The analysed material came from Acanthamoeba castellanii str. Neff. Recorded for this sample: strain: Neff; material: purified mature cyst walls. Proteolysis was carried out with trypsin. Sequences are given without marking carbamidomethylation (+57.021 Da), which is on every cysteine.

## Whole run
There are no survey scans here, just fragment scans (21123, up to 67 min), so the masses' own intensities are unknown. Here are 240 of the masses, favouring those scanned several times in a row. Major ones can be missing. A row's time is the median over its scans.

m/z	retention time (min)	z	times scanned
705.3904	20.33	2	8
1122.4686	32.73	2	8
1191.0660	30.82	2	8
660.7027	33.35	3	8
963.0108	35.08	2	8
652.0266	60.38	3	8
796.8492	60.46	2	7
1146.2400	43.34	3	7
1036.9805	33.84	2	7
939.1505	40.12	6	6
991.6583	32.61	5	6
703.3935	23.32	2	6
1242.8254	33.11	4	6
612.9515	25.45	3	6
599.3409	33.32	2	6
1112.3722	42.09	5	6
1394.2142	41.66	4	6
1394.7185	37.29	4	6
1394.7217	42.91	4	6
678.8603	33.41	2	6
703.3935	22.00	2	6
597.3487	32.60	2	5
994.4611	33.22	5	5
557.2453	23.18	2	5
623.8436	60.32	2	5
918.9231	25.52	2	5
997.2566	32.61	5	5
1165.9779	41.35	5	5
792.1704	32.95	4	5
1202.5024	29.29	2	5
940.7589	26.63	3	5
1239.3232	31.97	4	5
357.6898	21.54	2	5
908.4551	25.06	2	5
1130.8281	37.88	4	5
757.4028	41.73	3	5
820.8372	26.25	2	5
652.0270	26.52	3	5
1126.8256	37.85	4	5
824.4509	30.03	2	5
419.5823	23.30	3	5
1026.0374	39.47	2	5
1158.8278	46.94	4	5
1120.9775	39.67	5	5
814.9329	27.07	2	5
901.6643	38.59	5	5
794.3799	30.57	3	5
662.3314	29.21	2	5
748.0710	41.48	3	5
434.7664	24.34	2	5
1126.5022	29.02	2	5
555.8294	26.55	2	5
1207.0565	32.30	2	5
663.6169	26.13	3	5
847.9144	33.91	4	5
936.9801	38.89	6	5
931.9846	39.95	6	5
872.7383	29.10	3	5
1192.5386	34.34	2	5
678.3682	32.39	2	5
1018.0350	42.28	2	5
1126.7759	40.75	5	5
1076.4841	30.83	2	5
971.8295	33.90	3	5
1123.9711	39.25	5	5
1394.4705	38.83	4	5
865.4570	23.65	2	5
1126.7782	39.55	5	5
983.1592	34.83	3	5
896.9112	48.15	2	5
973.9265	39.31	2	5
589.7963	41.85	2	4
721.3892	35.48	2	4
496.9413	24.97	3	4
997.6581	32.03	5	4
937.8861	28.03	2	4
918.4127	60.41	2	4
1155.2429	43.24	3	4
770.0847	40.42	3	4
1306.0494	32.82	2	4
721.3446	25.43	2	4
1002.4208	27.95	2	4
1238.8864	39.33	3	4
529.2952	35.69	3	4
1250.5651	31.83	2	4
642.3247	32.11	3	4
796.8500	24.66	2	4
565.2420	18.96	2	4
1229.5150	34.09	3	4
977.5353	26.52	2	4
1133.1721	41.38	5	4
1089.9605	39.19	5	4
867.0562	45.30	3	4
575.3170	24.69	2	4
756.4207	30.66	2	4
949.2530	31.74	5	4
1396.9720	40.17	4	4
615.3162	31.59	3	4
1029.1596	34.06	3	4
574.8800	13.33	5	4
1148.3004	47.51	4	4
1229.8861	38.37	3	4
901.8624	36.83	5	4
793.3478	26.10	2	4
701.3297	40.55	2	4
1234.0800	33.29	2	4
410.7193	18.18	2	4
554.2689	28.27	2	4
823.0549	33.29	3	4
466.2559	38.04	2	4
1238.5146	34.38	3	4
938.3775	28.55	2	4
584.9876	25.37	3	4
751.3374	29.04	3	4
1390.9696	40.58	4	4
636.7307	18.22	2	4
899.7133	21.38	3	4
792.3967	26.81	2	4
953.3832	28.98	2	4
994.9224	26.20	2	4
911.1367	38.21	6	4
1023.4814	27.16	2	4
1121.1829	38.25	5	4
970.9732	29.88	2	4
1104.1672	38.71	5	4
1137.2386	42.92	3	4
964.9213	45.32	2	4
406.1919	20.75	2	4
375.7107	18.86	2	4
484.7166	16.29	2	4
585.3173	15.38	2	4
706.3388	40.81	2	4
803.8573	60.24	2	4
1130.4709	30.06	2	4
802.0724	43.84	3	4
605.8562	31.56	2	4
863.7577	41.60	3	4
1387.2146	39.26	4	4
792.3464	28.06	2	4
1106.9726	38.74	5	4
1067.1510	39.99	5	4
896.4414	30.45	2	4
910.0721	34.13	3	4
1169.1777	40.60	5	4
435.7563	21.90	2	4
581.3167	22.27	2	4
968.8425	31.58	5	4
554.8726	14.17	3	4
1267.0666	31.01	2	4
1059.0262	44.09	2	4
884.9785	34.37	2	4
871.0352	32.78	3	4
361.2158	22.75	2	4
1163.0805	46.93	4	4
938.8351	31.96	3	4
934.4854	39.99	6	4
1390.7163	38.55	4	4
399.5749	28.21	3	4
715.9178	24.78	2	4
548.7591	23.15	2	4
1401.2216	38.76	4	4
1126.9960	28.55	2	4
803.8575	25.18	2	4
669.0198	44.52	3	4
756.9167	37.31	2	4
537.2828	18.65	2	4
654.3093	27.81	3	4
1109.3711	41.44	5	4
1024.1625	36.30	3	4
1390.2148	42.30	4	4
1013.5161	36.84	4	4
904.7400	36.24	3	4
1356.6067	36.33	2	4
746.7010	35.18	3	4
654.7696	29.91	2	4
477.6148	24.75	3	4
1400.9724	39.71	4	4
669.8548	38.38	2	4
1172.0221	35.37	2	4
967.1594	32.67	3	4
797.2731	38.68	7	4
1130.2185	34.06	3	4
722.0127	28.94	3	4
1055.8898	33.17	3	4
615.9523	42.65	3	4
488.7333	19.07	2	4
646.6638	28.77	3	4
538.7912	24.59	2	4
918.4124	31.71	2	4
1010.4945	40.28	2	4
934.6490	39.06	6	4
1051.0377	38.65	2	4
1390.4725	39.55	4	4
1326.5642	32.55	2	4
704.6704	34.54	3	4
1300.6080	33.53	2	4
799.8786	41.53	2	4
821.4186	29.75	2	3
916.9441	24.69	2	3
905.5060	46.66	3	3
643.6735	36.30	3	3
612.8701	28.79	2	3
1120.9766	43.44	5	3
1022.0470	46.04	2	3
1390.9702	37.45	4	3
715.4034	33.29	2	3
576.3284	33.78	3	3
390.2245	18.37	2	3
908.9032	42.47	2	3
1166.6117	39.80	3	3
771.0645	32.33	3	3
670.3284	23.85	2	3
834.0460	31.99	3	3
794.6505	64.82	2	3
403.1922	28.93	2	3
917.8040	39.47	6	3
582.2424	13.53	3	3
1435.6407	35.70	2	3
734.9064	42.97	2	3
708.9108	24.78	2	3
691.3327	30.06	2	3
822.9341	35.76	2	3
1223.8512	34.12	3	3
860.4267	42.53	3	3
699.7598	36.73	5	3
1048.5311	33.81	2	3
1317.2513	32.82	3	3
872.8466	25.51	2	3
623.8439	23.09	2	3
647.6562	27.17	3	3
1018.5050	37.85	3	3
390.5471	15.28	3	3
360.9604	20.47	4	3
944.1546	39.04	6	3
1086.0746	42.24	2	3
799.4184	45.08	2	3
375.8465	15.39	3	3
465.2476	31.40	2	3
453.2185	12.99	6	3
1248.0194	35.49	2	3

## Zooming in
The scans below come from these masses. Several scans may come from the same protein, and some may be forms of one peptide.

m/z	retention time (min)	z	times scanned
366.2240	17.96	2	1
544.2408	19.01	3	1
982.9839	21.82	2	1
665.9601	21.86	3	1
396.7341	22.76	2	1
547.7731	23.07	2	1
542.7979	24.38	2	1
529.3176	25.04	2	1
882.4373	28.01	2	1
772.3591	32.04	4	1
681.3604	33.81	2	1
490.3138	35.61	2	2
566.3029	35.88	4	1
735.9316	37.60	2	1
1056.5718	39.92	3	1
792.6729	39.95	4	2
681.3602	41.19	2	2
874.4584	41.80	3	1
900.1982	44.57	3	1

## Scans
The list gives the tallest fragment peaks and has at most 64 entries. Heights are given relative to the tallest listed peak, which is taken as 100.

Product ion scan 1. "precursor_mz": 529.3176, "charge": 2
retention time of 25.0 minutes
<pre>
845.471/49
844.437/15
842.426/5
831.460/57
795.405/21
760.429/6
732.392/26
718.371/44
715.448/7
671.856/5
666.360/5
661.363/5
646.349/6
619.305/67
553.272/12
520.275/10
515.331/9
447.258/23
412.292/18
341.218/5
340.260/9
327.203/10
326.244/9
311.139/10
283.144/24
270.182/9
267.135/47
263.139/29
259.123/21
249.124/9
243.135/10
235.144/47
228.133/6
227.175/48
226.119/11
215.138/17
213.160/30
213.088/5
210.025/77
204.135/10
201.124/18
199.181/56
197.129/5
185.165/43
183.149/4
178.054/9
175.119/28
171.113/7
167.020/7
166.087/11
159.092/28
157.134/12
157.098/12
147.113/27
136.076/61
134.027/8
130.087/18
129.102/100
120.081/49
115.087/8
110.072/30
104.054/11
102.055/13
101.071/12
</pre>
Suggested sequence: VILLGDSGVGK (prob. 99%)
Explained peaks:
<pre>
845.471/49 <y9>
844.437/15 <?>
842.426/5 <?>
831.460/57 <?>
795.405/21 <?>
760.429/6 <?>
732.392/26 <y8>
718.371/44 <?>
715.448/7 <?>
671.856/5 <?>
666.360/5 <?>
661.363/5 <?>
646.349/6 <?>
619.305/67 <y7>
553.272/12 <?>
520.275/10 <?>
515.331/9 <?>
447.258/23 <y5>
412.292/18 <?>
341.218/5 <?>
340.260/9 <int. ILL>
327.203/10 <?>
326.244/9 <b3>
311.139/10 <?>
283.144/24 <?>
270.182/9 <?>
267.135/47 <?>
263.139/29 <?>
259.123/21 <?>
249.124/9 <?>
243.135/10 <?>
235.144/47 <?>
228.133/6 <?>
227.175/48 <?>
226.119/11 <?>
215.138/17 <?>
213.160/30 <b2>
213.088/5 <?>
210.025/77 <?>
204.135/10 <y2>
201.124/18 <?>
199.181/56 <?>
197.129/5 <?>
185.165/43 <a2>
183.149/4 <?>
178.054/9 <?>
175.119/28 <?>
171.113/7 <?>
167.020/7 <?>
166.087/11 <?>
159.092/28 <?>
157.134/12 <?>
157.098/12 <?>
147.113/27 <y1>
136.076/61 <?>
134.027/8 <?>
130.087/18 <y1-NH3>
129.102/100 <y1-H2O>
120.081/49 <?>
115.087/8 <?>
110.072/30 <?>
104.054/11 <?>
102.055/13 <?>
101.071/12 <?>
</pre>

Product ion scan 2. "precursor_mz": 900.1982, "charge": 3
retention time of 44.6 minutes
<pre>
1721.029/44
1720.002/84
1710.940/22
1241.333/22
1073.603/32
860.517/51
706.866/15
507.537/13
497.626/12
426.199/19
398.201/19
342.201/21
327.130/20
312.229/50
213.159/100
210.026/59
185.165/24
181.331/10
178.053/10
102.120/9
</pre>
Suggested sequence: VLVLEPDNVPALAALAVLELNTAKPK (prob. 60%)
Explained peaks:
<pre>
1721.029/44 <?>
1720.002/84 <?>
1710.940/22 <?>
1241.333/22 <?>
1073.603/32 <?>
860.517/51 <y17++>
706.866/15 <?>
507.537/13 <?>
497.626/12 <?>
426.199/19 <int. PDNV>
398.201/19 <?>
342.201/21 <int. VLE>
327.130/20 <int. PDN>
312.229/50 <b3>
213.159/100 <b2>
210.026/59 <?>
185.165/24 <a2>
181.331/10 <?>
178.053/10 <?>
102.120/9 <?>
</pre>

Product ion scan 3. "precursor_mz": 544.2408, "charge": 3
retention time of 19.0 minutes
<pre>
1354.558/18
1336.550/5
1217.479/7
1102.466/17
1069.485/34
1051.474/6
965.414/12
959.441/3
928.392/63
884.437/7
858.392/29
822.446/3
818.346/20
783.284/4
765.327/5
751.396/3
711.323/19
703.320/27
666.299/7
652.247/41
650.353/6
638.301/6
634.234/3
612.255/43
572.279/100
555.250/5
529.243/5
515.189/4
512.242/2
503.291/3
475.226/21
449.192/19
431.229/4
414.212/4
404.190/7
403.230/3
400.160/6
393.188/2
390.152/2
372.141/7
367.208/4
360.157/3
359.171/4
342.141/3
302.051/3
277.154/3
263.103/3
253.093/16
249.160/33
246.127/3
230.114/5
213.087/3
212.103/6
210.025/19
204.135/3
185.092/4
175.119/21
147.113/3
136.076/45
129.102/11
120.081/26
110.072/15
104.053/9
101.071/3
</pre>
Suggested sequence: YIHDHFDMPANDR (prob. 99%)
Explained peaks:
<pre>
1354.558/18 <y11>
1336.550/5 <y11-H2O>
1217.479/7 <?>
1102.466/17 <y9>
1069.485/34 <?>
1051.474/6 <?>
965.414/12 <y8>
959.441/3 <?>
928.392/63 <b7>
884.437/7 <?>
858.392/29 <?>
822.446/3 <?>
818.346/20 <y7>
783.284/4 <?>
765.327/5 <?>
751.396/3 <?>
711.323/19 <?>
703.320/27 <y6>
666.299/7 <b5>
652.247/41 <?>
650.353/6 <?>
638.301/6 <a5>
634.234/3 <?>
612.255/43 <?>
572.279/100 <y5>
555.250/5 <y5-NH3>
529.243/5 <b4>
515.189/4 <int. DHFD>
512.242/2 <?>
503.291/3 <?>
475.226/21 <y4>
449.192/19 <?>
431.229/4 <?>
414.212/4 <b3>
404.190/7 <y3>
403.230/3 <?>
400.160/6 <int. DHF>
393.188/2 <?>
390.152/2 <int. HDH>
372.141/7 <?>
367.208/4 <?>
360.157/3 <?>
359.171/4 <?>
342.141/3 <?>
302.051/3 <?>
277.154/3 <b2>
263.103/3 <int. FD>
253.093/16 <int. HD>
249.160/33 <a2>
246.127/3 <?>
230.114/5 <?>
213.087/3 <?>
212.103/6 <?>
210.025/19 <?>
204.135/3 <?>
185.092/4 <?>
175.119/21 <y1>
147.113/3 <?>
136.076/45 <imm. Y>
129.102/11 <?>
120.081/26 <imm. F>
110.072/15 <imm. H>
104.053/9 <imm. M>
101.071/3 <?>
</pre>

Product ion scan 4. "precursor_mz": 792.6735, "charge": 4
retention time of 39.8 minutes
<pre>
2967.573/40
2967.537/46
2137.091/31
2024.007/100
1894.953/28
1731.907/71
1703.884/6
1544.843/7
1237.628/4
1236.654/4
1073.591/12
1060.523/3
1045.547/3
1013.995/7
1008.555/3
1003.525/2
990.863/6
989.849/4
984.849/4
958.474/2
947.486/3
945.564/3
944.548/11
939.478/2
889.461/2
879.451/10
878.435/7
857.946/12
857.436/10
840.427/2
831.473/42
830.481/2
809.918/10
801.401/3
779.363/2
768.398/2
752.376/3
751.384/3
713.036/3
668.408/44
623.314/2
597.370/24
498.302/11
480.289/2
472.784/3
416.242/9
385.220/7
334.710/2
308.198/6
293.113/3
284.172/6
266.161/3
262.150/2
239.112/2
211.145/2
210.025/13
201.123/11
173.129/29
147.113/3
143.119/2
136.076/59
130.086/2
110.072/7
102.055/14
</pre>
Suggested sequence: SLPPLWEQKPLQNETGLYELYAVLTHK (prob. 90%)
Explained peaks:
<pre>
2967.573/40 <y25>
2967.537/46 <?>
2137.091/31 <?>
2024.007/100 <?>
1894.953/28 <?>
1731.907/71 <?>
1703.884/6 <?>
1544.843/7 <?>
1237.628/4 <y21++>
1236.654/4 <y10>
1073.591/12 <y9>
1060.523/3 <?>
1045.547/3 <?>
1013.995/7 <?>
1008.555/3 <?>
1003.525/2 <?>
990.863/6 <?>
989.849/4 <y25+++>
984.849/4 <?>
958.474/2 <?>
947.486/3 <?>
945.564/3 <?>
944.548/11 <y8>
939.478/2 <?>
889.461/2 <?>
879.451/10 <?>
878.435/7 <?>
857.946/12 <?>
857.436/10 <?>
840.427/2 <?>
831.473/42 <y7>
830.481/2 <?>
809.918/10 <y14-H2O++>
801.401/3 <?>
779.363/2 <?>
768.398/2 <?>
752.376/3 <?>
751.384/3 <?>
713.036/3 <?>
668.408/44 <y6>
623.314/2 <int. PPLWE>
597.370/24 <y5>
498.302/11 <y4>
480.289/2 <y4-H2O>
472.784/3 <y8++>
416.242/9 <y7++>
385.220/7 <y3>
334.710/2 <y6++>
308.198/6 <int. LPP>
293.113/3 <int. YE>
284.172/6 <y2>
266.161/3 <y2-H2O>
262.150/2 <?>
239.112/2 <int. TH>
211.145/2 <int. LP>
210.025/13 <?>
201.123/11 <b2>
173.129/29 <a2>
147.113/3 <y1>
143.119/2 <?>
136.076/59 <imm. Y>
130.086/2 <y1-NH3>
110.072/7 <imm. H>
102.055/14 <imm. E>
</pre>

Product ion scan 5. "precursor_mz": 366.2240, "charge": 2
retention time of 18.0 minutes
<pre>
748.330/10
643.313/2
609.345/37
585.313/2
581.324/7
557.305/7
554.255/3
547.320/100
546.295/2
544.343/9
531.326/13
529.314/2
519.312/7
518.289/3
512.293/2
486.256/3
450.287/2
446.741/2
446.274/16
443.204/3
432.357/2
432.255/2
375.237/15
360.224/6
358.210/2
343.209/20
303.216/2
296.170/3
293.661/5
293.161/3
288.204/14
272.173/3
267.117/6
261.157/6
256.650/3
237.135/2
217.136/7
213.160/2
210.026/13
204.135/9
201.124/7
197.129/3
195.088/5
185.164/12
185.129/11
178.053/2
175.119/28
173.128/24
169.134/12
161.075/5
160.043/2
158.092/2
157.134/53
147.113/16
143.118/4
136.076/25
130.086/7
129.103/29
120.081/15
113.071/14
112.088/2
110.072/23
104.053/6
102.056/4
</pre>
Suggested sequence: AITASLR (prob. 85%)
Explained peaks:
<pre>
748.330/10 <?>
643.313/2 <?>
609.345/37 <?>
585.313/2 <?>
581.324/7 <?>
557.305/7 <?>
554.255/3 <?>
547.320/100 <y5>
546.295/2 <?>
544.343/9 <?>
531.326/13 <?>
529.314/2 <y5-H2O>
519.312/7 <?>
518.289/3 <?>
512.293/2 <?>
486.256/3 <?>
450.287/2 <?>
446.741/2 <?>
446.274/16 <y4>
443.204/3 <?>
432.357/2 <?>
432.255/2 <?>
375.237/15 <y3>
360.224/6 <?>
358.210/2 <y3-NH3>
343.209/20 <?>
303.216/2 <?>
296.170/3 <?>
293.661/5 <?>
293.161/3 <?>
288.204/14 <y2>
272.173/3 <?>
267.117/6 <?>
261.157/6 <?>
256.650/3 <?>
237.135/2 <?>
217.136/7 <?>
213.160/2 <?>
210.026/13 <?>
204.135/9 <?>
201.124/7 <?>
197.129/3 <?>
195.088/5 <?>
185.164/12 <?>
185.129/11 <b2>
178.053/2 <?>
175.119/28 <y1>
173.128/24 <?>
169.134/12 <?>
161.075/5 <?>
160.043/2 <?>
158.092/2 <y1-NH3>
157.134/53 <a2>
147.113/16 <?>
143.118/4 <?>
136.076/25 <?>
130.086/7 <?>
129.103/29 <?>
120.081/15 <?>
113.071/14 <?>
112.088/2 <imm. R-NH3>
110.072/23 <?>
104.053/6 <?>
102.056/4 <?>
</pre>

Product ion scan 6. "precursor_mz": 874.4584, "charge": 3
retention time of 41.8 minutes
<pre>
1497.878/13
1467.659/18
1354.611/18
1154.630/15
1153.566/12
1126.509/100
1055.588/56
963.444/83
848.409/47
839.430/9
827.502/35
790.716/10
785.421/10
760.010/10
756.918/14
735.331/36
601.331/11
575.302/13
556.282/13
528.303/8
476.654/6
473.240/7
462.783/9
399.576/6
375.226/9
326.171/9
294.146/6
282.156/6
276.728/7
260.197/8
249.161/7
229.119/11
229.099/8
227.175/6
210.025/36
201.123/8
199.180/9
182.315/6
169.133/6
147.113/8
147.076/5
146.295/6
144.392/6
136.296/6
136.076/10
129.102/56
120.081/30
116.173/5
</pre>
Suggested sequence: ILKPVEFPM(ox)VLDLFDLCAEDLK (prob. 90%)
Explained peaks:
<pre>
1497.878/13 <?>
1467.659/18 <?>
1354.611/18 <?>
1154.630/15 <?>
1153.566/12 <?>
1126.509/100 <?>
1055.588/56 <?>
963.444/83 <y8>
848.409/47 <y7>
839.430/9 <?>
827.502/35 <b7>
790.716/10 <?>
785.421/10 <?>
760.010/10 <?>
756.918/14 <?>
735.331/36 <y6>
601.331/11 <?>
575.302/13 <y5>
556.282/13 <?>
528.303/8 <?>
476.654/6 <?>
473.240/7 <int. PVEF>
462.783/9 <b8++>
399.576/6 <?>
375.226/9 <y3>
326.171/9 <int. PVE>
294.146/6 <?>
282.156/6 <?>
276.728/7 <?>
260.197/8 <y2>
249.161/7 <?>
229.119/11 <?>
229.099/8 <?>
227.175/6 <b2>
210.025/36 <?>
201.123/8 <?>
199.180/9 <a2>
182.315/6 <?>
169.133/6 <b3-H2O++>
147.113/8 <y1>
147.076/5 <?>
146.295/6 <?>
144.392/6 <?>
136.296/6 <?>
136.076/10 <?>
129.102/56 <y1-H2O>
120.081/30 <imm. F>
116.173/5 <?>
</pre>

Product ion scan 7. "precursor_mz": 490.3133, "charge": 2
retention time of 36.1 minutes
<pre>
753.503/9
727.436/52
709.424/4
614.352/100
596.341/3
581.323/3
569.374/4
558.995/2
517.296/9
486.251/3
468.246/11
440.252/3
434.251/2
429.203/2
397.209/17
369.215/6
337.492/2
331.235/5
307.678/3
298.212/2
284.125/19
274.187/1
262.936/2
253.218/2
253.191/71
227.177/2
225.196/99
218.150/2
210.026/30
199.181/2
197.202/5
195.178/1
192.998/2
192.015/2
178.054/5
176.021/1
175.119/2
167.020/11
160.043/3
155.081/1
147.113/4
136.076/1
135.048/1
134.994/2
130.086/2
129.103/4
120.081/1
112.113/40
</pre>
Suggested sequence: unknown

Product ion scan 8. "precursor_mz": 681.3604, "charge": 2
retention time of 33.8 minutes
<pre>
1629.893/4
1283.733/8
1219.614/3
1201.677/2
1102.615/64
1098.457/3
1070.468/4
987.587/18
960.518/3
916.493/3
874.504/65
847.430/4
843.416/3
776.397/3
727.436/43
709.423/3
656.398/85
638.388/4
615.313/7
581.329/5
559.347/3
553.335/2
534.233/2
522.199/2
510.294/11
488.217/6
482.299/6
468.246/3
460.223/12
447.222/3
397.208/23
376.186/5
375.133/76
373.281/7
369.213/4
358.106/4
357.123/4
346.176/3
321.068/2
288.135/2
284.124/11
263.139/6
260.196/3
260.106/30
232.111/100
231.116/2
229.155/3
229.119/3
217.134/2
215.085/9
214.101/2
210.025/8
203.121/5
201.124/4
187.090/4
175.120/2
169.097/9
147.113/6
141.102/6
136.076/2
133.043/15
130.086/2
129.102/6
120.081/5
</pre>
Suggested sequence: CVDIFAPGELIK (prob. 99%)
Explained peaks:
<pre>
1629.893/4 <?>
1283.733/8 <?>
1219.614/3 <?>
1201.677/2 <y11>
1102.615/64 <y10>
1098.457/3 <?>
1070.468/4 <?>
987.587/18 <y9>
960.518/3 <?>
916.493/3 <?>
874.504/65 <y8>
847.430/4 <?>
843.416/3 <?>
776.397/3 <?>
727.436/43 <y7>
709.423/3 <y7-H2O>
656.398/85 <y6>
638.388/4 <y6-H2O>
615.313/7 <?>
581.329/5 <?>
559.347/3 <y5>
553.335/2 <?>
534.233/2 <?>
522.199/2 <?>
510.294/11 <int. PGELI>
488.217/6 <b4>
482.299/6 <?>
468.246/3 <?>
460.223/12 <a4>
447.222/3 <int. DIFA>
397.208/23 <int. PGEL>
376.186/5 <int. DIF>
375.133/76 <b3>
373.281/7 <y3>
369.213/4 <?>
358.106/4 <?>
357.123/4 <b3-H2O>
346.176/3 <?>
321.068/2 <?>
288.135/2 <?>
284.124/11 <int. PGE>
263.139/6 <?>
260.196/3 <y2>
260.106/30 <b2>
232.111/100 <a2>
231.116/2 <?>
229.155/3 <?>
229.119/3 <int. DI>
217.134/2 <?>
215.085/9 <?>
214.101/2 <?>
210.025/8 <?>
203.121/5 <?>
201.124/4 <int. DI-CO>
187.090/4 <?>
175.120/2 <?>
169.097/9 <int. AP>
147.113/6 <y1>
141.102/6 <int. AP-CO>
136.076/2 <?>
133.043/15 <a1>
130.086/2 <y1-NH3>
129.102/6 <y1-H2O>
120.081/5 <imm. F>
</pre>

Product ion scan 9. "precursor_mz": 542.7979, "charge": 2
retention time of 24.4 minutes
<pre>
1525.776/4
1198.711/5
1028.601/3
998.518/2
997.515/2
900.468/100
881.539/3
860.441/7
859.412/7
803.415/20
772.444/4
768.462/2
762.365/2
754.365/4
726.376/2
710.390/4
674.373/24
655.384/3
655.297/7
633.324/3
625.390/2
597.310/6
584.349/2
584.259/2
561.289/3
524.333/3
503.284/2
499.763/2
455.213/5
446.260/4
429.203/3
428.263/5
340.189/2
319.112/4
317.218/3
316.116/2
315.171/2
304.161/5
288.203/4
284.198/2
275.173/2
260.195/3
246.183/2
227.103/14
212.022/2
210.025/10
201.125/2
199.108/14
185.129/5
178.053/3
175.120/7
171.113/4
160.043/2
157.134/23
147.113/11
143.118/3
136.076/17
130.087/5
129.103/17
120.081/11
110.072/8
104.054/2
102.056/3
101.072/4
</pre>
Suggested sequence: AIPELDEAVK (prob. 99%)
Explained peaks:
<pre>
1525.776/4 <?>
1198.711/5 <?>
1028.601/3 <?>
998.518/2 <?>
997.515/2 <?>
900.468/100 <y8>
881.539/3 <?>
860.441/7 <?>
859.412/7 <?>
803.415/20 <y7>
772.444/4 <?>
768.462/2 <?>
762.365/2 <?>
754.365/4 <?>
726.376/2 <?>
710.390/4 <?>
674.373/24 <y6>
655.384/3 <?>
655.297/7 <int. PELDEA>
633.324/3 <?>
625.390/2 <?>
597.310/6 <?>
584.349/2 <?>
584.259/2 <int. PELDE>
561.289/3 <y5>
524.333/3 <?>
503.284/2 <?>
499.763/2 <?>
455.213/5 <int. PELD>
446.260/4 <y4>
429.203/3 <?>
428.263/5 <?>
340.189/2 <int. IPE>
319.112/4 <?>
317.218/3 <y3>
316.116/2 <int. DEA>
315.171/2 <?>
304.161/5 <?>
288.203/4 <?>
284.198/2 <?>
275.173/2 <?>
260.195/3 <?>
246.183/2 <y2>
227.103/14 <int. PE>
212.022/2 <?>
210.025/10 <?>
201.125/2 <?>
199.108/14 <int. PE-CO>
185.129/5 <b2>
178.053/3 <?>
175.120/7 <?>
171.113/4 <int. AV>
160.043/2 <?>
157.134/23 <a2>
147.113/11 <y1>
143.118/3 <int. AV-CO>
136.076/17 <?>
130.087/5 <y1-NH3>
129.103/17 <y1-H2O>
120.081/11 <?>
110.072/8 <?>
104.054/2 <?>
102.056/3 <imm. E>
101.072/4 <?>
</pre>

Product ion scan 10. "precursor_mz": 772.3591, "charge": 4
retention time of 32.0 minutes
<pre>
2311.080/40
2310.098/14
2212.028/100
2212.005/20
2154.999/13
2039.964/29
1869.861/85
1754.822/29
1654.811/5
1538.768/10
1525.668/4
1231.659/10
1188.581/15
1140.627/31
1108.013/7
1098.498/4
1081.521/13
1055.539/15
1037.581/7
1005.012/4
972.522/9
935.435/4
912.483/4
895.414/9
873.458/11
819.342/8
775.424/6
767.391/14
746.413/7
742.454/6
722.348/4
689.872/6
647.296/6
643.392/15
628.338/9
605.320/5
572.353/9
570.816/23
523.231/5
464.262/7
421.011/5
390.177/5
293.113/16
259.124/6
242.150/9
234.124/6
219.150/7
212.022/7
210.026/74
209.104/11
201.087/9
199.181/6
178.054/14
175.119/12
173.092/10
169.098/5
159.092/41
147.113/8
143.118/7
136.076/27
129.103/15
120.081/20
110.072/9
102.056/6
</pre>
Suggested sequence: AEWGANFVGDGIDTDCFGHGTHVAGILGGR (prob. 99%)
Explained peaks:
<pre>
2311.080/40 <y23>
2310.098/14 <?>
2212.028/100 <y22>
2212.005/20 <?>
2154.999/13 <y21>
2039.964/29 <y20>
1869.861/85 <y18>
1754.822/29 <y17>
1654.811/5 <?>
1538.768/10 <y15>
1525.668/4 <?>
1231.659/10 <y13>
1188.581/15 <?>
1140.627/31 <?>
1108.013/7 <?>
1098.498/4 <?>
1081.521/13 <?>
1055.539/15 <?>
1037.581/7 <y11>
1005.012/4 <?>
972.522/9 <?>
935.435/4 <y18++>
912.483/4 <?>
895.414/9 <?>
873.458/11 <?>
819.342/8 <?>
775.424/6 <?>
767.391/14 <?>
746.413/7 <?>
742.454/6 <y8>
722.348/4 <?>
689.872/6 <y14++>
647.296/6 <?>
643.392/15 <y7>
628.338/9 <?>
605.320/5 <?>
572.353/9 <y6>
570.816/23 <?>
523.231/5 <?>
464.262/7 <?>
421.011/5 <?>
390.177/5 <int. GANF>
293.113/16 <?>
259.124/6 <?>
242.150/9 <int. AGI>
234.124/6 <?>
219.150/7 <?>
212.022/7 <?>
210.026/74 <?>
209.104/11 <?>
201.087/9 <b2>
199.181/6 <?>
178.054/14 <?>
175.119/12 <y1>
173.092/10 <a2>
169.098/5 <?>
159.092/41 <imm. W>
147.113/8 <?>
143.118/7 <?>
136.076/27 <?>
129.103/15 <?>
120.081/20 <imm. F>
110.072/9 <imm. H>
102.056/6 <imm. E>
</pre>

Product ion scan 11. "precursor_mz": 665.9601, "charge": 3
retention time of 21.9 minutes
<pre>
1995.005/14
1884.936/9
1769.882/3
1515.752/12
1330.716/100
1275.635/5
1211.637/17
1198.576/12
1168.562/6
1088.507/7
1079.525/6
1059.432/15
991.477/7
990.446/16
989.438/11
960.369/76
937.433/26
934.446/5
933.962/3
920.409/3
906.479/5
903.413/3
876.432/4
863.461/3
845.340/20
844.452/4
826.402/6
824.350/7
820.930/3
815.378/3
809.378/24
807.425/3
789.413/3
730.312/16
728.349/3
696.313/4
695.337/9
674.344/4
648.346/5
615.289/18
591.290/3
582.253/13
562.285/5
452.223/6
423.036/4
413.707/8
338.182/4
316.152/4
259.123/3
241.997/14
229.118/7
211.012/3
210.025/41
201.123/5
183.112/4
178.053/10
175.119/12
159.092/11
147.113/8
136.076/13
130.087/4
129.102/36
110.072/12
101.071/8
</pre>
Suggested sequence: IDTHDINQVDDDYNYR (prob. 99%)
Explained peaks:
<pre>
1995.005/14 <?>
1884.936/9 <?>
1769.882/3 <?>
1515.752/12 <?>
1330.716/100 <?>
1275.635/5 <?>
1211.637/17 <?>
1198.576/12 <?>
1168.562/6 <?>
1088.507/7 <?>
1079.525/6 <?>
1059.432/15 <y8>
991.477/7 <?>
990.446/16 <?>
989.438/11 <?>
960.369/76 <y7>
937.433/26 <b8>
934.446/5 <?>
933.962/3 <?>
920.409/3 <b8-NH3>
906.479/5 <?>
903.413/3 <?>
876.432/4 <?>
863.461/3 <?>
845.340/20 <y6>
844.452/4 <?>
826.402/6 <?>
824.350/7 <?>
820.930/3 <?>
815.378/3 <?>
809.378/24 <b7>
807.425/3 <?>
789.413/3 <?>
730.312/16 <y5>
728.349/3 <?>
696.313/4 <?>
695.337/9 <b6>
674.344/4 <?>
648.346/5 <?>
615.289/18 <y4>
591.290/3 <?>
582.253/13 <b5>
562.285/5 <?>
452.223/6 <y3>
423.036/4 <?>
413.707/8 <?>
338.182/4 <y2>
316.152/4 <?>
259.123/3 <?>
241.997/14 <?>
229.118/7 <b2>
211.012/3 <?>
210.025/41 <?>
201.123/5 <a2>
183.112/4 <?>
178.053/10 <?>
175.119/12 <y1>
159.092/11 <?>
147.113/8 <?>
136.076/13 <imm. Y>
130.087/4 <?>
129.102/36 <?>
110.072/12 <imm. H>
101.071/8 <imm. Q>
</pre>
Another precursor seems to contribute: KSDIYISVVSSSHNVCAK [z=3] - y1 147.11, y5 591.29, y6 728.35, b7 807.43, y7 815.38

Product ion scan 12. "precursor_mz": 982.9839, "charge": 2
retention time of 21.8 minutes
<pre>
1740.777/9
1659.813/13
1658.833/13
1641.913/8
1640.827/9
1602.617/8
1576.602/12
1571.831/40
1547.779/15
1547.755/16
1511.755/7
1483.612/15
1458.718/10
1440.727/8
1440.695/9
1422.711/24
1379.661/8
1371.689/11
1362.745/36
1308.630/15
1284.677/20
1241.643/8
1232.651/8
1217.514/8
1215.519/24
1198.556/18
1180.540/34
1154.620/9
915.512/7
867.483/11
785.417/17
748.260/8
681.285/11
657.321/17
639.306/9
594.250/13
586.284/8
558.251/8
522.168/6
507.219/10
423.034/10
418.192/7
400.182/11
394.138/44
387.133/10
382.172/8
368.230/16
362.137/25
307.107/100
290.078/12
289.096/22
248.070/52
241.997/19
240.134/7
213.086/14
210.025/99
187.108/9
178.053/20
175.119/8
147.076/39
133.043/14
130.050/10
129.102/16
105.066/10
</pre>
Suggested sequence: VSGSSPAAKPSTTLSSLSCQ (prob. 99%)
Explained peaks:
<pre>
1740.777/9 <?>
1659.813/13 <?>
1658.833/13 <b18>
1641.913/8 <?>
1640.827/9 <b18-H2O>
1602.617/8 <?>
1576.602/12 <?>
1571.831/40 <b17>
1547.779/15 <y15>
1547.755/16 <?>
1511.755/7 <?>
1483.612/15 <?>
1458.718/10 <b16>
1440.727/8 <b16-H2O>
1440.695/9 <?>
1422.711/24 <?>
1379.661/8 <y13>
1371.689/11 <b15>
1362.745/36 <?>
1308.630/15 <y12>
1284.677/20 <b14>
1241.643/8 <?>
1232.651/8 <?>
1217.514/8 <?>
1215.519/24 <?>
1198.556/18 <?>
1180.540/34 <y11>
1154.620/9 <?>
915.512/7 <?>
867.483/11 <?>
785.417/17 <b9>
748.260/8 <?>
681.285/11 <y6>
657.321/17 <b8>
639.306/9 <b8-H2O>
594.250/13 <y5>
586.284/8 <b7>
558.251/8 <?>
522.168/6 <?>
507.219/10 <y4>
423.034/10 <?>
418.192/7 <b5>
400.182/11 <b5-H2O>
394.138/44 <y3>
387.133/10 <?>
382.172/8 <?>
368.230/16 <int. PAAK>
362.137/25 <?>
307.107/100 <y2>
290.078/12 <y2-NH3>
289.096/22 <y2-H2O>
248.070/52 <int. SC>
241.997/19 <?>
240.134/7 <int. PAA>
213.086/14 <?>
210.025/99 <?>
187.108/9 <b2>
178.053/20 <?>
175.119/8 <?>
147.076/39 <y1>
133.043/14 <imm. C(cam)>
130.050/10 <y1-NH3>
129.102/16 <?>
105.066/10 <?>
</pre>

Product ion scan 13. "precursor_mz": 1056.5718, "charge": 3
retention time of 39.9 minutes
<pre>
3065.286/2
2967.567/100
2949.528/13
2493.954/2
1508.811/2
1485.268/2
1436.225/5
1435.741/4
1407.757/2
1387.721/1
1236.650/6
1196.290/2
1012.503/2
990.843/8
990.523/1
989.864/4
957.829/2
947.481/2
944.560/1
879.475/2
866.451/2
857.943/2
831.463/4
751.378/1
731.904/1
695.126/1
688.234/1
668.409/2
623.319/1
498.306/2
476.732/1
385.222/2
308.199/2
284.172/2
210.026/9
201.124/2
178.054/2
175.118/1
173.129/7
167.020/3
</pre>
Same neutral mass as scan 4, at another charge and at about the same time. Recurring here: that scan's y3, y4, y6, y7, y8, y10, y25 and y25+++.
Suggested sequence: SLPPLWEQKPLQNETGLYELYAVLTHK (prob. 90%)
Explained peaks:
<pre>
3065.286/2 <?>
2967.567/100 <y25>
2949.528/13 <y25-H2O>
2493.954/2 <?>
1508.811/2 <?>
1485.268/2 <?>
1436.225/5 <?>
1435.741/4 <y24++>
1407.757/2 <?>
1387.721/1 <?>
1236.650/6 <y10>
1196.290/2 <?>
1012.503/2 <?>
990.843/8 <?>
990.523/1 <?>
989.864/4 <y25+++>
957.829/2 <?>
947.481/2 <?>
944.560/1 <y8>
879.475/2 <?>
866.451/2 <?>
857.943/2 <?>
831.463/4 <y7>
751.378/1 <int. PPLWEQ>
731.904/1 <?>
695.126/1 <?>
688.234/1 <?>
668.409/2 <y6>
623.319/1 <int. PPLWE>
498.306/2 <y4>
476.732/1 <?>
385.222/2 <y3>
308.199/2 <int. LPP>
284.172/2 <y2>
210.026/9 <?>
201.124/2 <b2>
178.054/2 <?>
175.118/1 <?>
173.129/7 <a2>
167.020/3 <?>
</pre>

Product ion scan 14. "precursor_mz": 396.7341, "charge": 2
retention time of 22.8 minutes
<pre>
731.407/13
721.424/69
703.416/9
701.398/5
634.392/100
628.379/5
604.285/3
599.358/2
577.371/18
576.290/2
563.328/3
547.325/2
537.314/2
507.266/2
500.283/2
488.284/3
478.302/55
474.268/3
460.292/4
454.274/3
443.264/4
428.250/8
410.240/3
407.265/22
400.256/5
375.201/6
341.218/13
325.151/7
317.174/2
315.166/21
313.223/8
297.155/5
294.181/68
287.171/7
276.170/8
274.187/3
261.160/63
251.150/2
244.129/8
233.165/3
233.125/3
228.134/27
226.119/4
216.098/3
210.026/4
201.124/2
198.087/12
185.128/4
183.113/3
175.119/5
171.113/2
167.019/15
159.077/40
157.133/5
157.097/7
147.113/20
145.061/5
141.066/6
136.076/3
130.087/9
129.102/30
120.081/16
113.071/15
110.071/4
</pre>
Suggested sequence: ASGVAIFK (prob. 99%)
Explained peaks:
<pre>
731.407/13 <?>
721.424/69 <y7>
703.416/9 <y7-H2O>
701.398/5 <?>
634.392/100 <y6>
628.379/5 <?>
604.285/3 <?>
599.358/2 <?>
577.371/18 <y5>
576.290/2 <?>
563.328/3 <?>
547.325/2 <?>
537.314/2 <?>
507.266/2 <?>
500.283/2 <?>
488.284/3 <?>
478.302/55 <y4>
474.268/3 <?>
460.292/4 <y4-H2O>
454.274/3 <?>
443.264/4 <?>
428.250/8 <?>
410.240/3 <?>
407.265/22 <y3>
400.256/5 <?>
375.201/6 <?>
341.218/13 <int. GVAI>
325.151/7 <?>
317.174/2 <?>
315.166/21 <b4>
313.223/8 <?>
297.155/5 <b4-H2O>
294.181/68 <y2>
287.171/7 <a4>
276.170/8 <y2-H2O>
274.187/3 <?>
261.160/63 <int. IF>
251.150/2 <?>
244.129/8 <int. SGV>
233.165/3 <int. IF-CO>
233.125/3 <?>
228.134/27 <int. GVA>
226.119/4 <int. SGV-H2O>
216.098/3 <b3>
210.026/4 <?>
201.124/2 <?>
198.087/12 <b3-H2O>
185.128/4 <int. AI>
183.113/3 <?>
175.119/5 <?>
171.113/2 <int. VA>
167.019/15 <?>
159.077/40 <b2>
157.133/5 <int. AI-CO>
157.097/7 <int. GV>
147.113/20 <y1>
145.061/5 <int. SG>
141.066/6 <b2-H2O>
136.076/3 <?>
130.087/9 <y1-NH3>
129.102/30 <y1-H2O>
120.081/16 <imm. F>
113.071/15 <?>
110.071/4 <?>
</pre>

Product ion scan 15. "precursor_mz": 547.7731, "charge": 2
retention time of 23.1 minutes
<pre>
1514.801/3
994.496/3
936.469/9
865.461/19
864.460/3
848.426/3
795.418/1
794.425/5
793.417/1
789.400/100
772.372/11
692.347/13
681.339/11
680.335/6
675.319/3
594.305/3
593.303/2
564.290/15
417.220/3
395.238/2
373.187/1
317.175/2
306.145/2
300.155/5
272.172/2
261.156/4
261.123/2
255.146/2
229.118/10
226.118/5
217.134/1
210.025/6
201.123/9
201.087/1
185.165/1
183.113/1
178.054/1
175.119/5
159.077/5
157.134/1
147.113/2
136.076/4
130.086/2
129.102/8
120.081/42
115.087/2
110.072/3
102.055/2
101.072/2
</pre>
Suggested sequence: SAFPQFNQR (prob. 99%)
Explained peaks:
<pre>
1514.801/3 <?>
994.496/3 <?>
936.469/9 <y7>
865.461/19 <?>
864.460/3 <?>
848.426/3 <?>
795.418/1 <?>
794.425/5 <?>
793.417/1 <?>
789.400/100 <y6>
772.372/11 <y6-NH3>
692.347/13 <y5>
681.339/11 <?>
680.335/6 <?>
675.319/3 <y5-NH3>
594.305/3 <?>
593.303/2 <?>
564.290/15 <y4>
417.220/3 <y3>
395.238/2 <?>
373.187/1 <int. FPQ>
317.175/2 <?>
306.145/2 <b3>
300.155/5 <?>
272.172/2 <?>
261.156/4 <?>
261.123/2 <?>
255.146/2 <?>
229.118/10 <?>
226.118/5 <int. PQ>
217.134/1 <?>
210.025/6 <?>
201.123/9 <?>
201.087/1 <?>
185.165/1 <?>
183.113/1 <?>
178.054/1 <?>
175.119/5 <y1>
159.077/5 <b2>
157.134/1 <?>
147.113/2 <?>
136.076/4 <?>
130.086/2 <?>
129.102/8 <?>
120.081/42 <imm. F>
115.087/2 <?>
110.072/3 <?>
102.055/2 <?>
101.072/2 <imm. Q>
</pre>
Another precursor seems to contribute: VEALSSSFPR [z=2] - b2 229.12, y2 272.17, b3 300.16, y5 593.30, y6 680.34, y7 793.42, y8 864.46

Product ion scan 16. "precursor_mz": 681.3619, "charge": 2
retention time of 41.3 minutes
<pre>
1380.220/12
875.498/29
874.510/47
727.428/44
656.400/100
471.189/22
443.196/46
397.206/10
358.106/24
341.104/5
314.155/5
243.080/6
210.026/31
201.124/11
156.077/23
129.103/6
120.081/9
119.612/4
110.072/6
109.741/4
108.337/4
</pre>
The same precursor as scan 8, but 7 min later. Recurring here: scan 8's y6, y7 and y8.
Suggested sequence: CVDIFAPGELIK (prob. 90%)
Explained peaks:
<pre>
1380.220/12 <?>
875.498/29 <?>
874.510/47 <y8>
727.428/44 <y7>
656.400/100 <y6>
471.189/22 <?>
443.196/46 <?>
397.206/10 <int. PGEL>
358.106/24 <?>
341.104/5 <?>
314.155/5 <?>
243.080/6 <?>
210.026/31 <?>
201.124/11 <?>
156.077/23 <?>
129.103/6 <y1-H2O>
120.081/9 <imm. F>
119.612/4 <?>
110.072/6 <?>
109.741/4 <?>
108.337/4 <?>
</pre>

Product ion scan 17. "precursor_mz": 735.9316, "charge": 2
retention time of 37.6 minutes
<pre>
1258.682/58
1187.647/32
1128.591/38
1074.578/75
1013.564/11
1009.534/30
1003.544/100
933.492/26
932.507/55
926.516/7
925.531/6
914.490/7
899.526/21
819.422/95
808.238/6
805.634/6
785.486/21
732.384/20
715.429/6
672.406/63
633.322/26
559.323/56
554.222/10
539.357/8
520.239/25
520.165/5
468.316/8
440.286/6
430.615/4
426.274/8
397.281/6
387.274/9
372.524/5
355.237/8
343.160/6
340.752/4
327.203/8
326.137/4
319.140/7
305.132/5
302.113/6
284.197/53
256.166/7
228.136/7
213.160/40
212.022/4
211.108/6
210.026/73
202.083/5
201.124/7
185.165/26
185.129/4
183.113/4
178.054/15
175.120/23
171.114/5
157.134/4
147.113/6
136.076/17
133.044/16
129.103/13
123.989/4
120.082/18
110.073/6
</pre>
Suggested sequence: VLALAALSVLSEER (prob. 99%)
Explained peaks:
<pre>
1258.682/58 <?>
1187.647/32 <?>
1128.591/38 <?>
1074.578/75 <y10>
1013.564/11 <?>
1009.534/30 <?>
1003.544/100 <y9>
933.492/26 <?>
932.507/55 <y8>
926.516/7 <?>
925.531/6 <?>
914.490/7 <y8-H2O>
899.526/21 <?>
819.422/95 <y7>
808.238/6 <?>
805.634/6 <?>
785.486/21 <?>
732.384/20 <y6>
715.429/6 <?>
672.406/63 <?>
633.322/26 <y5>
559.323/56 <?>
554.222/10 <?>
539.357/8 <b6>
520.239/25 <y4>
520.165/5 <?>
468.316/8 <b5>
440.286/6 <?>
430.615/4 <?>
426.274/8 <?>
397.281/6 <b4>
387.274/9 <?>
372.524/5 <?>
355.237/8 <?>
343.160/6 <?>
340.752/4 <?>
327.203/8 <int. ALAA>
326.137/4 <?>
319.140/7 <?>
305.132/5 <?>
302.113/6 <?>
284.197/53 <b3>
256.166/7 <int. ALA>
228.136/7 <?>
213.160/40 <b2>
212.022/4 <?>
211.108/6 <?>
210.026/73 <?>
202.083/5 <?>
201.124/7 <int. LS>
185.165/26 <a2>
185.129/4 <int. LA>
183.113/4 <int. LS-H2O>
178.054/15 <?>
175.120/23 <y1>
171.114/5 <?>
157.134/4 <int. LA-CO>
147.113/6 <?>
136.076/17 <?>
133.044/16 <?>
129.103/13 <?>
123.989/4 <?>
120.082/18 <?>
110.073/6 <?>
</pre>

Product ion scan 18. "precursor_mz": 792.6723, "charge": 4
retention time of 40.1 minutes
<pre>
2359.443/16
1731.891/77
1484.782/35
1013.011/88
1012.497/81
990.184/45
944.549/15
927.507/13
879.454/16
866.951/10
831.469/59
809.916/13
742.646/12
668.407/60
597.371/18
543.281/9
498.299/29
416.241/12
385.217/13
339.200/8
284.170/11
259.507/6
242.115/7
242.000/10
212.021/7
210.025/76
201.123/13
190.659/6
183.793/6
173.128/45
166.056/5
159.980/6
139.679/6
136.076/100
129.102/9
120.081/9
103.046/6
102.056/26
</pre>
Same precursor as scan 4 and at about the same time. Shared peaks include that scan's y2, y3, y4, y5, y6, y7, y7++ and y8.
Suggested sequence: SLPPLWEQKPLQNETGLYELYAVLTHK (prob. 90%)
Explained peaks:
<pre>
2359.443/16 <?>
1731.891/77 <?>
1484.782/35 <?>
1013.011/88 <?>
1012.497/81 <?>
990.184/45 <?>
944.549/15 <y8>
927.507/13 <?>
879.454/16 <?>
866.951/10 <y15-H2O++>
831.469/59 <y7>
809.916/13 <y14-H2O++>
742.646/12 <y25++++>
668.407/60 <y6>
597.371/18 <y5>
543.281/9 <?>
498.299/29 <y4>
416.241/12 <y7++>
385.217/13 <y3>
339.200/8 <int. PLQ>
284.170/11 <y2>
259.507/6 <?>
242.115/7 <?>
242.000/10 <?>
212.021/7 <?>
210.025/76 <?>
201.123/13 <b2>
190.659/6 <?>
183.793/6 <?>
173.128/45 <a2>
166.056/5 <?>
159.980/6 <?>
139.679/6 <?>
136.076/100 <imm. Y>
129.102/9 <y1-H2O>
120.081/9 <?>
103.046/6 <?>
102.056/26 <imm. E>
</pre>

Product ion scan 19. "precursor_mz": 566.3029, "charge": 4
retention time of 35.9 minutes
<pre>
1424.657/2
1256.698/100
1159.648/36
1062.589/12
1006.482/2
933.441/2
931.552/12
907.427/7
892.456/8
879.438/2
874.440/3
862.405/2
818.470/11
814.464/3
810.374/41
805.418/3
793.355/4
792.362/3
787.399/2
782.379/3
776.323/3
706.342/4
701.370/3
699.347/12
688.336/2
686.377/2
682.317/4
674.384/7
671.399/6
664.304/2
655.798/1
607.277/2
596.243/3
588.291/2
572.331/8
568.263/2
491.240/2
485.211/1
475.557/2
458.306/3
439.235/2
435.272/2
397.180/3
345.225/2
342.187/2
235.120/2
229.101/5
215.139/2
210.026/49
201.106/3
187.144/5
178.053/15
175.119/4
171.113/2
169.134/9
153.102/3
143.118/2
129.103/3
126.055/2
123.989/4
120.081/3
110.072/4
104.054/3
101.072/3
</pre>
Suggested sequence: TLDHTNQPVPPMLFVHLFR (prob. 99%)
Explained peaks:
<pre>
1424.657/2 <?>
1256.698/100 <y10>
1159.648/36 <y9>
1062.589/12 <y8>
1006.482/2 <?>
933.441/2 <?>
931.552/12 <y7>
907.427/7 <b8>
892.456/8 <?>
879.438/2 <a8>
874.440/3 <?>
862.405/2 <?>
818.470/11 <y6>
814.464/3 <?>
810.374/41 <b7>
805.418/3 <?>
793.355/4 <b7-NH3>
792.362/3 <b7-H2O>
787.399/2 <b14-H2O++>
782.379/3 <a7>
776.323/3 <?>
706.342/4 <?>
701.370/3 <?>
699.347/12 <?>
688.336/2 <?>
686.377/2 <?>
682.317/4 <b6>
674.384/7 <?>
671.399/6 <y5>
664.304/2 <b6-H2O>
655.798/1 <?>
607.277/2 <?>
596.243/3 <?>
588.291/2 <?>
572.331/8 <y4>
568.263/2 <?>
491.240/2 <?>
485.211/1 <?>
475.557/2 <?>
458.306/3 <?>
439.235/2 <int. PPML>
435.272/2 <y3>
397.180/3 <b7-NH3++>
345.225/2 <?>
342.187/2 <int. PML>
235.120/2 <?>
229.101/5 <int. PM>
215.139/2 <b2>
210.026/49 <?>
201.106/3 <int. PM-CO>
187.144/5 <a2>
178.053/15 <?>
175.119/4 <y1>
171.113/2 <?>
169.134/9 <?>
153.102/3 <?>
143.118/2 <?>
129.103/3 <?>
126.055/2 <?>
123.989/4 <?>
120.081/3 <imm. F>
110.072/4 <imm. H>
104.054/3 <imm. M>
101.072/3 <imm. Q>
</pre>

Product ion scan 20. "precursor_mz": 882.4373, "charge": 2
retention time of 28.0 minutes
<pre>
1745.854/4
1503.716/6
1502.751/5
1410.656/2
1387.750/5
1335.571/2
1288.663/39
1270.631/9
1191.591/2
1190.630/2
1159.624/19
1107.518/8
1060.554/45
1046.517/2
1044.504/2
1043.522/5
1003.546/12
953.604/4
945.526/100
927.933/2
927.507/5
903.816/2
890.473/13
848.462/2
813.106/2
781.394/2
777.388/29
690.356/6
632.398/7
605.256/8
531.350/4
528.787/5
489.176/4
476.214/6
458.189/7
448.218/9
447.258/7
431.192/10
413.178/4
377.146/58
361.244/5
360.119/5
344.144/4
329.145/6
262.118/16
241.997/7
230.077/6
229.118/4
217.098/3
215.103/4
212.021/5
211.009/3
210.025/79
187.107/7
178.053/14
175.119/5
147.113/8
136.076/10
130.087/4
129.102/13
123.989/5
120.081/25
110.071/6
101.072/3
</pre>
Suggested sequence: FNDVEVDPSETGLTLK (prob. 99%)
Explained peaks:
<pre>
1745.854/4 <?>
1503.716/6 <?>
1502.751/5 <y14>
1410.656/2 <?>
1387.750/5 <?>
1335.571/2 <?>
1288.663/39 <y12>
1270.631/9 <?>
1191.591/2 <?>
1190.630/2 <?>
1159.624/19 <y11>
1107.518/8 <?>
1060.554/45 <y10>
1046.517/2 <?>
1044.504/2 <?>
1043.522/5 <y10-NH3>
1003.546/12 <?>
953.604/4 <?>
945.526/100 <y9>
927.933/2 <?>
927.507/5 <y9-H2O>
903.816/2 <?>
890.473/13 <?>
848.462/2 <?>
813.106/2 <?>
781.394/2 <?>
777.388/29 <?>
690.356/6 <?>
632.398/7 <y6>
605.256/8 <b5>
531.350/4 <y5>
528.787/5 <?>
489.176/4 <?>
476.214/6 <b4>
458.189/7 <int. NDVE>
448.218/9 <a4>
447.258/7 <?>
431.192/10 <?>
413.178/4 <?>
377.146/58 <b3>
361.244/5 <y3>
360.119/5 <b3-NH3>
344.144/4 <int. DVE>
329.145/6 <int. NDV>
262.118/16 <b2>
241.997/7 <?>
230.077/6 <int. ND>
229.118/4 <int. VE>
217.098/3 <?>
215.103/4 <int. DV>
212.021/5 <?>
211.009/3 <?>
210.025/79 <?>
187.107/7 <int. DV-CO>
178.053/14 <?>
175.119/5 <?>
147.113/8 <y1>
136.076/10 <?>
130.087/4 <y1-NH3>
129.102/13 <y1-H2O>
123.989/5 <?>
120.081/25 <imm. F>
110.071/6 <?>
101.072/3 <?>
</pre>

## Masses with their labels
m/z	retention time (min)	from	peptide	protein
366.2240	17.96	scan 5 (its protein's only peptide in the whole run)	AITASLR	2,4-dienoyl-CoA reductase [(3E)-enoyl-CoA-producing] (L8HLB6) (rests on one peptide)
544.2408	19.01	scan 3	YIHDHFDMPANDR	Linker histone H1 and H5 domain containing protein (L8GIT8)
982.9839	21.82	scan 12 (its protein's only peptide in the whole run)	VSGSSPAAKPSTTLSSLSCQ	Carbohydrate binding domain CBM49 domain containing protein (L8GRQ6) (rests on one peptide)
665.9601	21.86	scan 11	IDTHDINQVDDDYNYR	Encystationmediating serine proteinase (L8HJU9)
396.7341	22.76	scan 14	ASGVAIFK	Linker histone H1 and H5 domain containing protein (L8GIT8)
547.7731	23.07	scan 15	SAFPQFNQR	Ubiquitin carboxyl-terminal hydrolase (L8HLL6)
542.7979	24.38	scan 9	AIPELDEAVK	Ubiquitin carboxyl-terminal hydrolase (L8HLL6)
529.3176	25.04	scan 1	VILLGDSGVGK	Rab7/RabGfamily small GTPase (L8GPH2)
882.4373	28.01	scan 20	FNDVEVDPSETGLTLK	Ubiquitin carboxyl-terminal hydrolase (L8HLL6)
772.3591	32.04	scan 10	AEWGANFVGDGIDTDCFGHGTHVAGILGGR	Encystationmediating serine proteinase (L8HJU9)
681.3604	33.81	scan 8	CVDIFAPGELIK	Encystationmediating serine proteinase (L8HJU9)
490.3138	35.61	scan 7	unknown	-
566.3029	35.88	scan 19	TLDHTNQPVPPMLFVHLFR	Ubiquitin carboxyl-terminal hydrolase (L8HLL6)
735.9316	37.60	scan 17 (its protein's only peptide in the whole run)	VLALAALSVLSEER	AcetylCoA carboxylase, biotin carboxylase subunit, putative (L8H7U0) (rests on one peptide)
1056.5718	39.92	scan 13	SLPPLWEQKPLQNETGLYELYAVLTHK	Ubiquitin carboxyl-terminal hydrolase (L8HLL6)
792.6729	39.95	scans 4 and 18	SLPPLWEQKPLQNETGLYELYAVLTHK	Ubiquitin carboxyl-terminal hydrolase (L8HLL6)
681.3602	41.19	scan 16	CVDIFAPGELIK	Encystationmediating serine proteinase (L8HJU9)
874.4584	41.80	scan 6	ILKPVEFPM(ox)VLDLFDLCAEDLK	Ubiquitin carboxyl-terminal hydrolase (L8HLL6)
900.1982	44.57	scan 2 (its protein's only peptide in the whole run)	VLVLEPDNVPALAALAVLELNTAKPK (uncertain)	Tetratricopeptide repeat domain containing protein (L8GDY1), if the peptide is right (rests on one peptide)

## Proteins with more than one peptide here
- Scans 3 and 14: 2 peptides of Linker histone H1 and H5 domain containing protein (ACA1_091630, L8GIT8). These scans cover residues 370-390 of its 514 residues.
- Scans 4, 6, 9, 13, 15, 18, 19 and 20: 6 peptides of Ubiquitin carboxyl-terminal hydrolase (ACA1_296830, L8HLL6). These scans cover residues 14-29, 131-140, 164-191, 333-354 and 401-427 of its 488 residues.
- Scans 8, 10, 11 and 16: 3 peptides of Encystationmediating serine proteinase (ACA1_321400, L8HJU9). These scans cover residues 139-154, 175-204 and 328-339 of its 423 residues.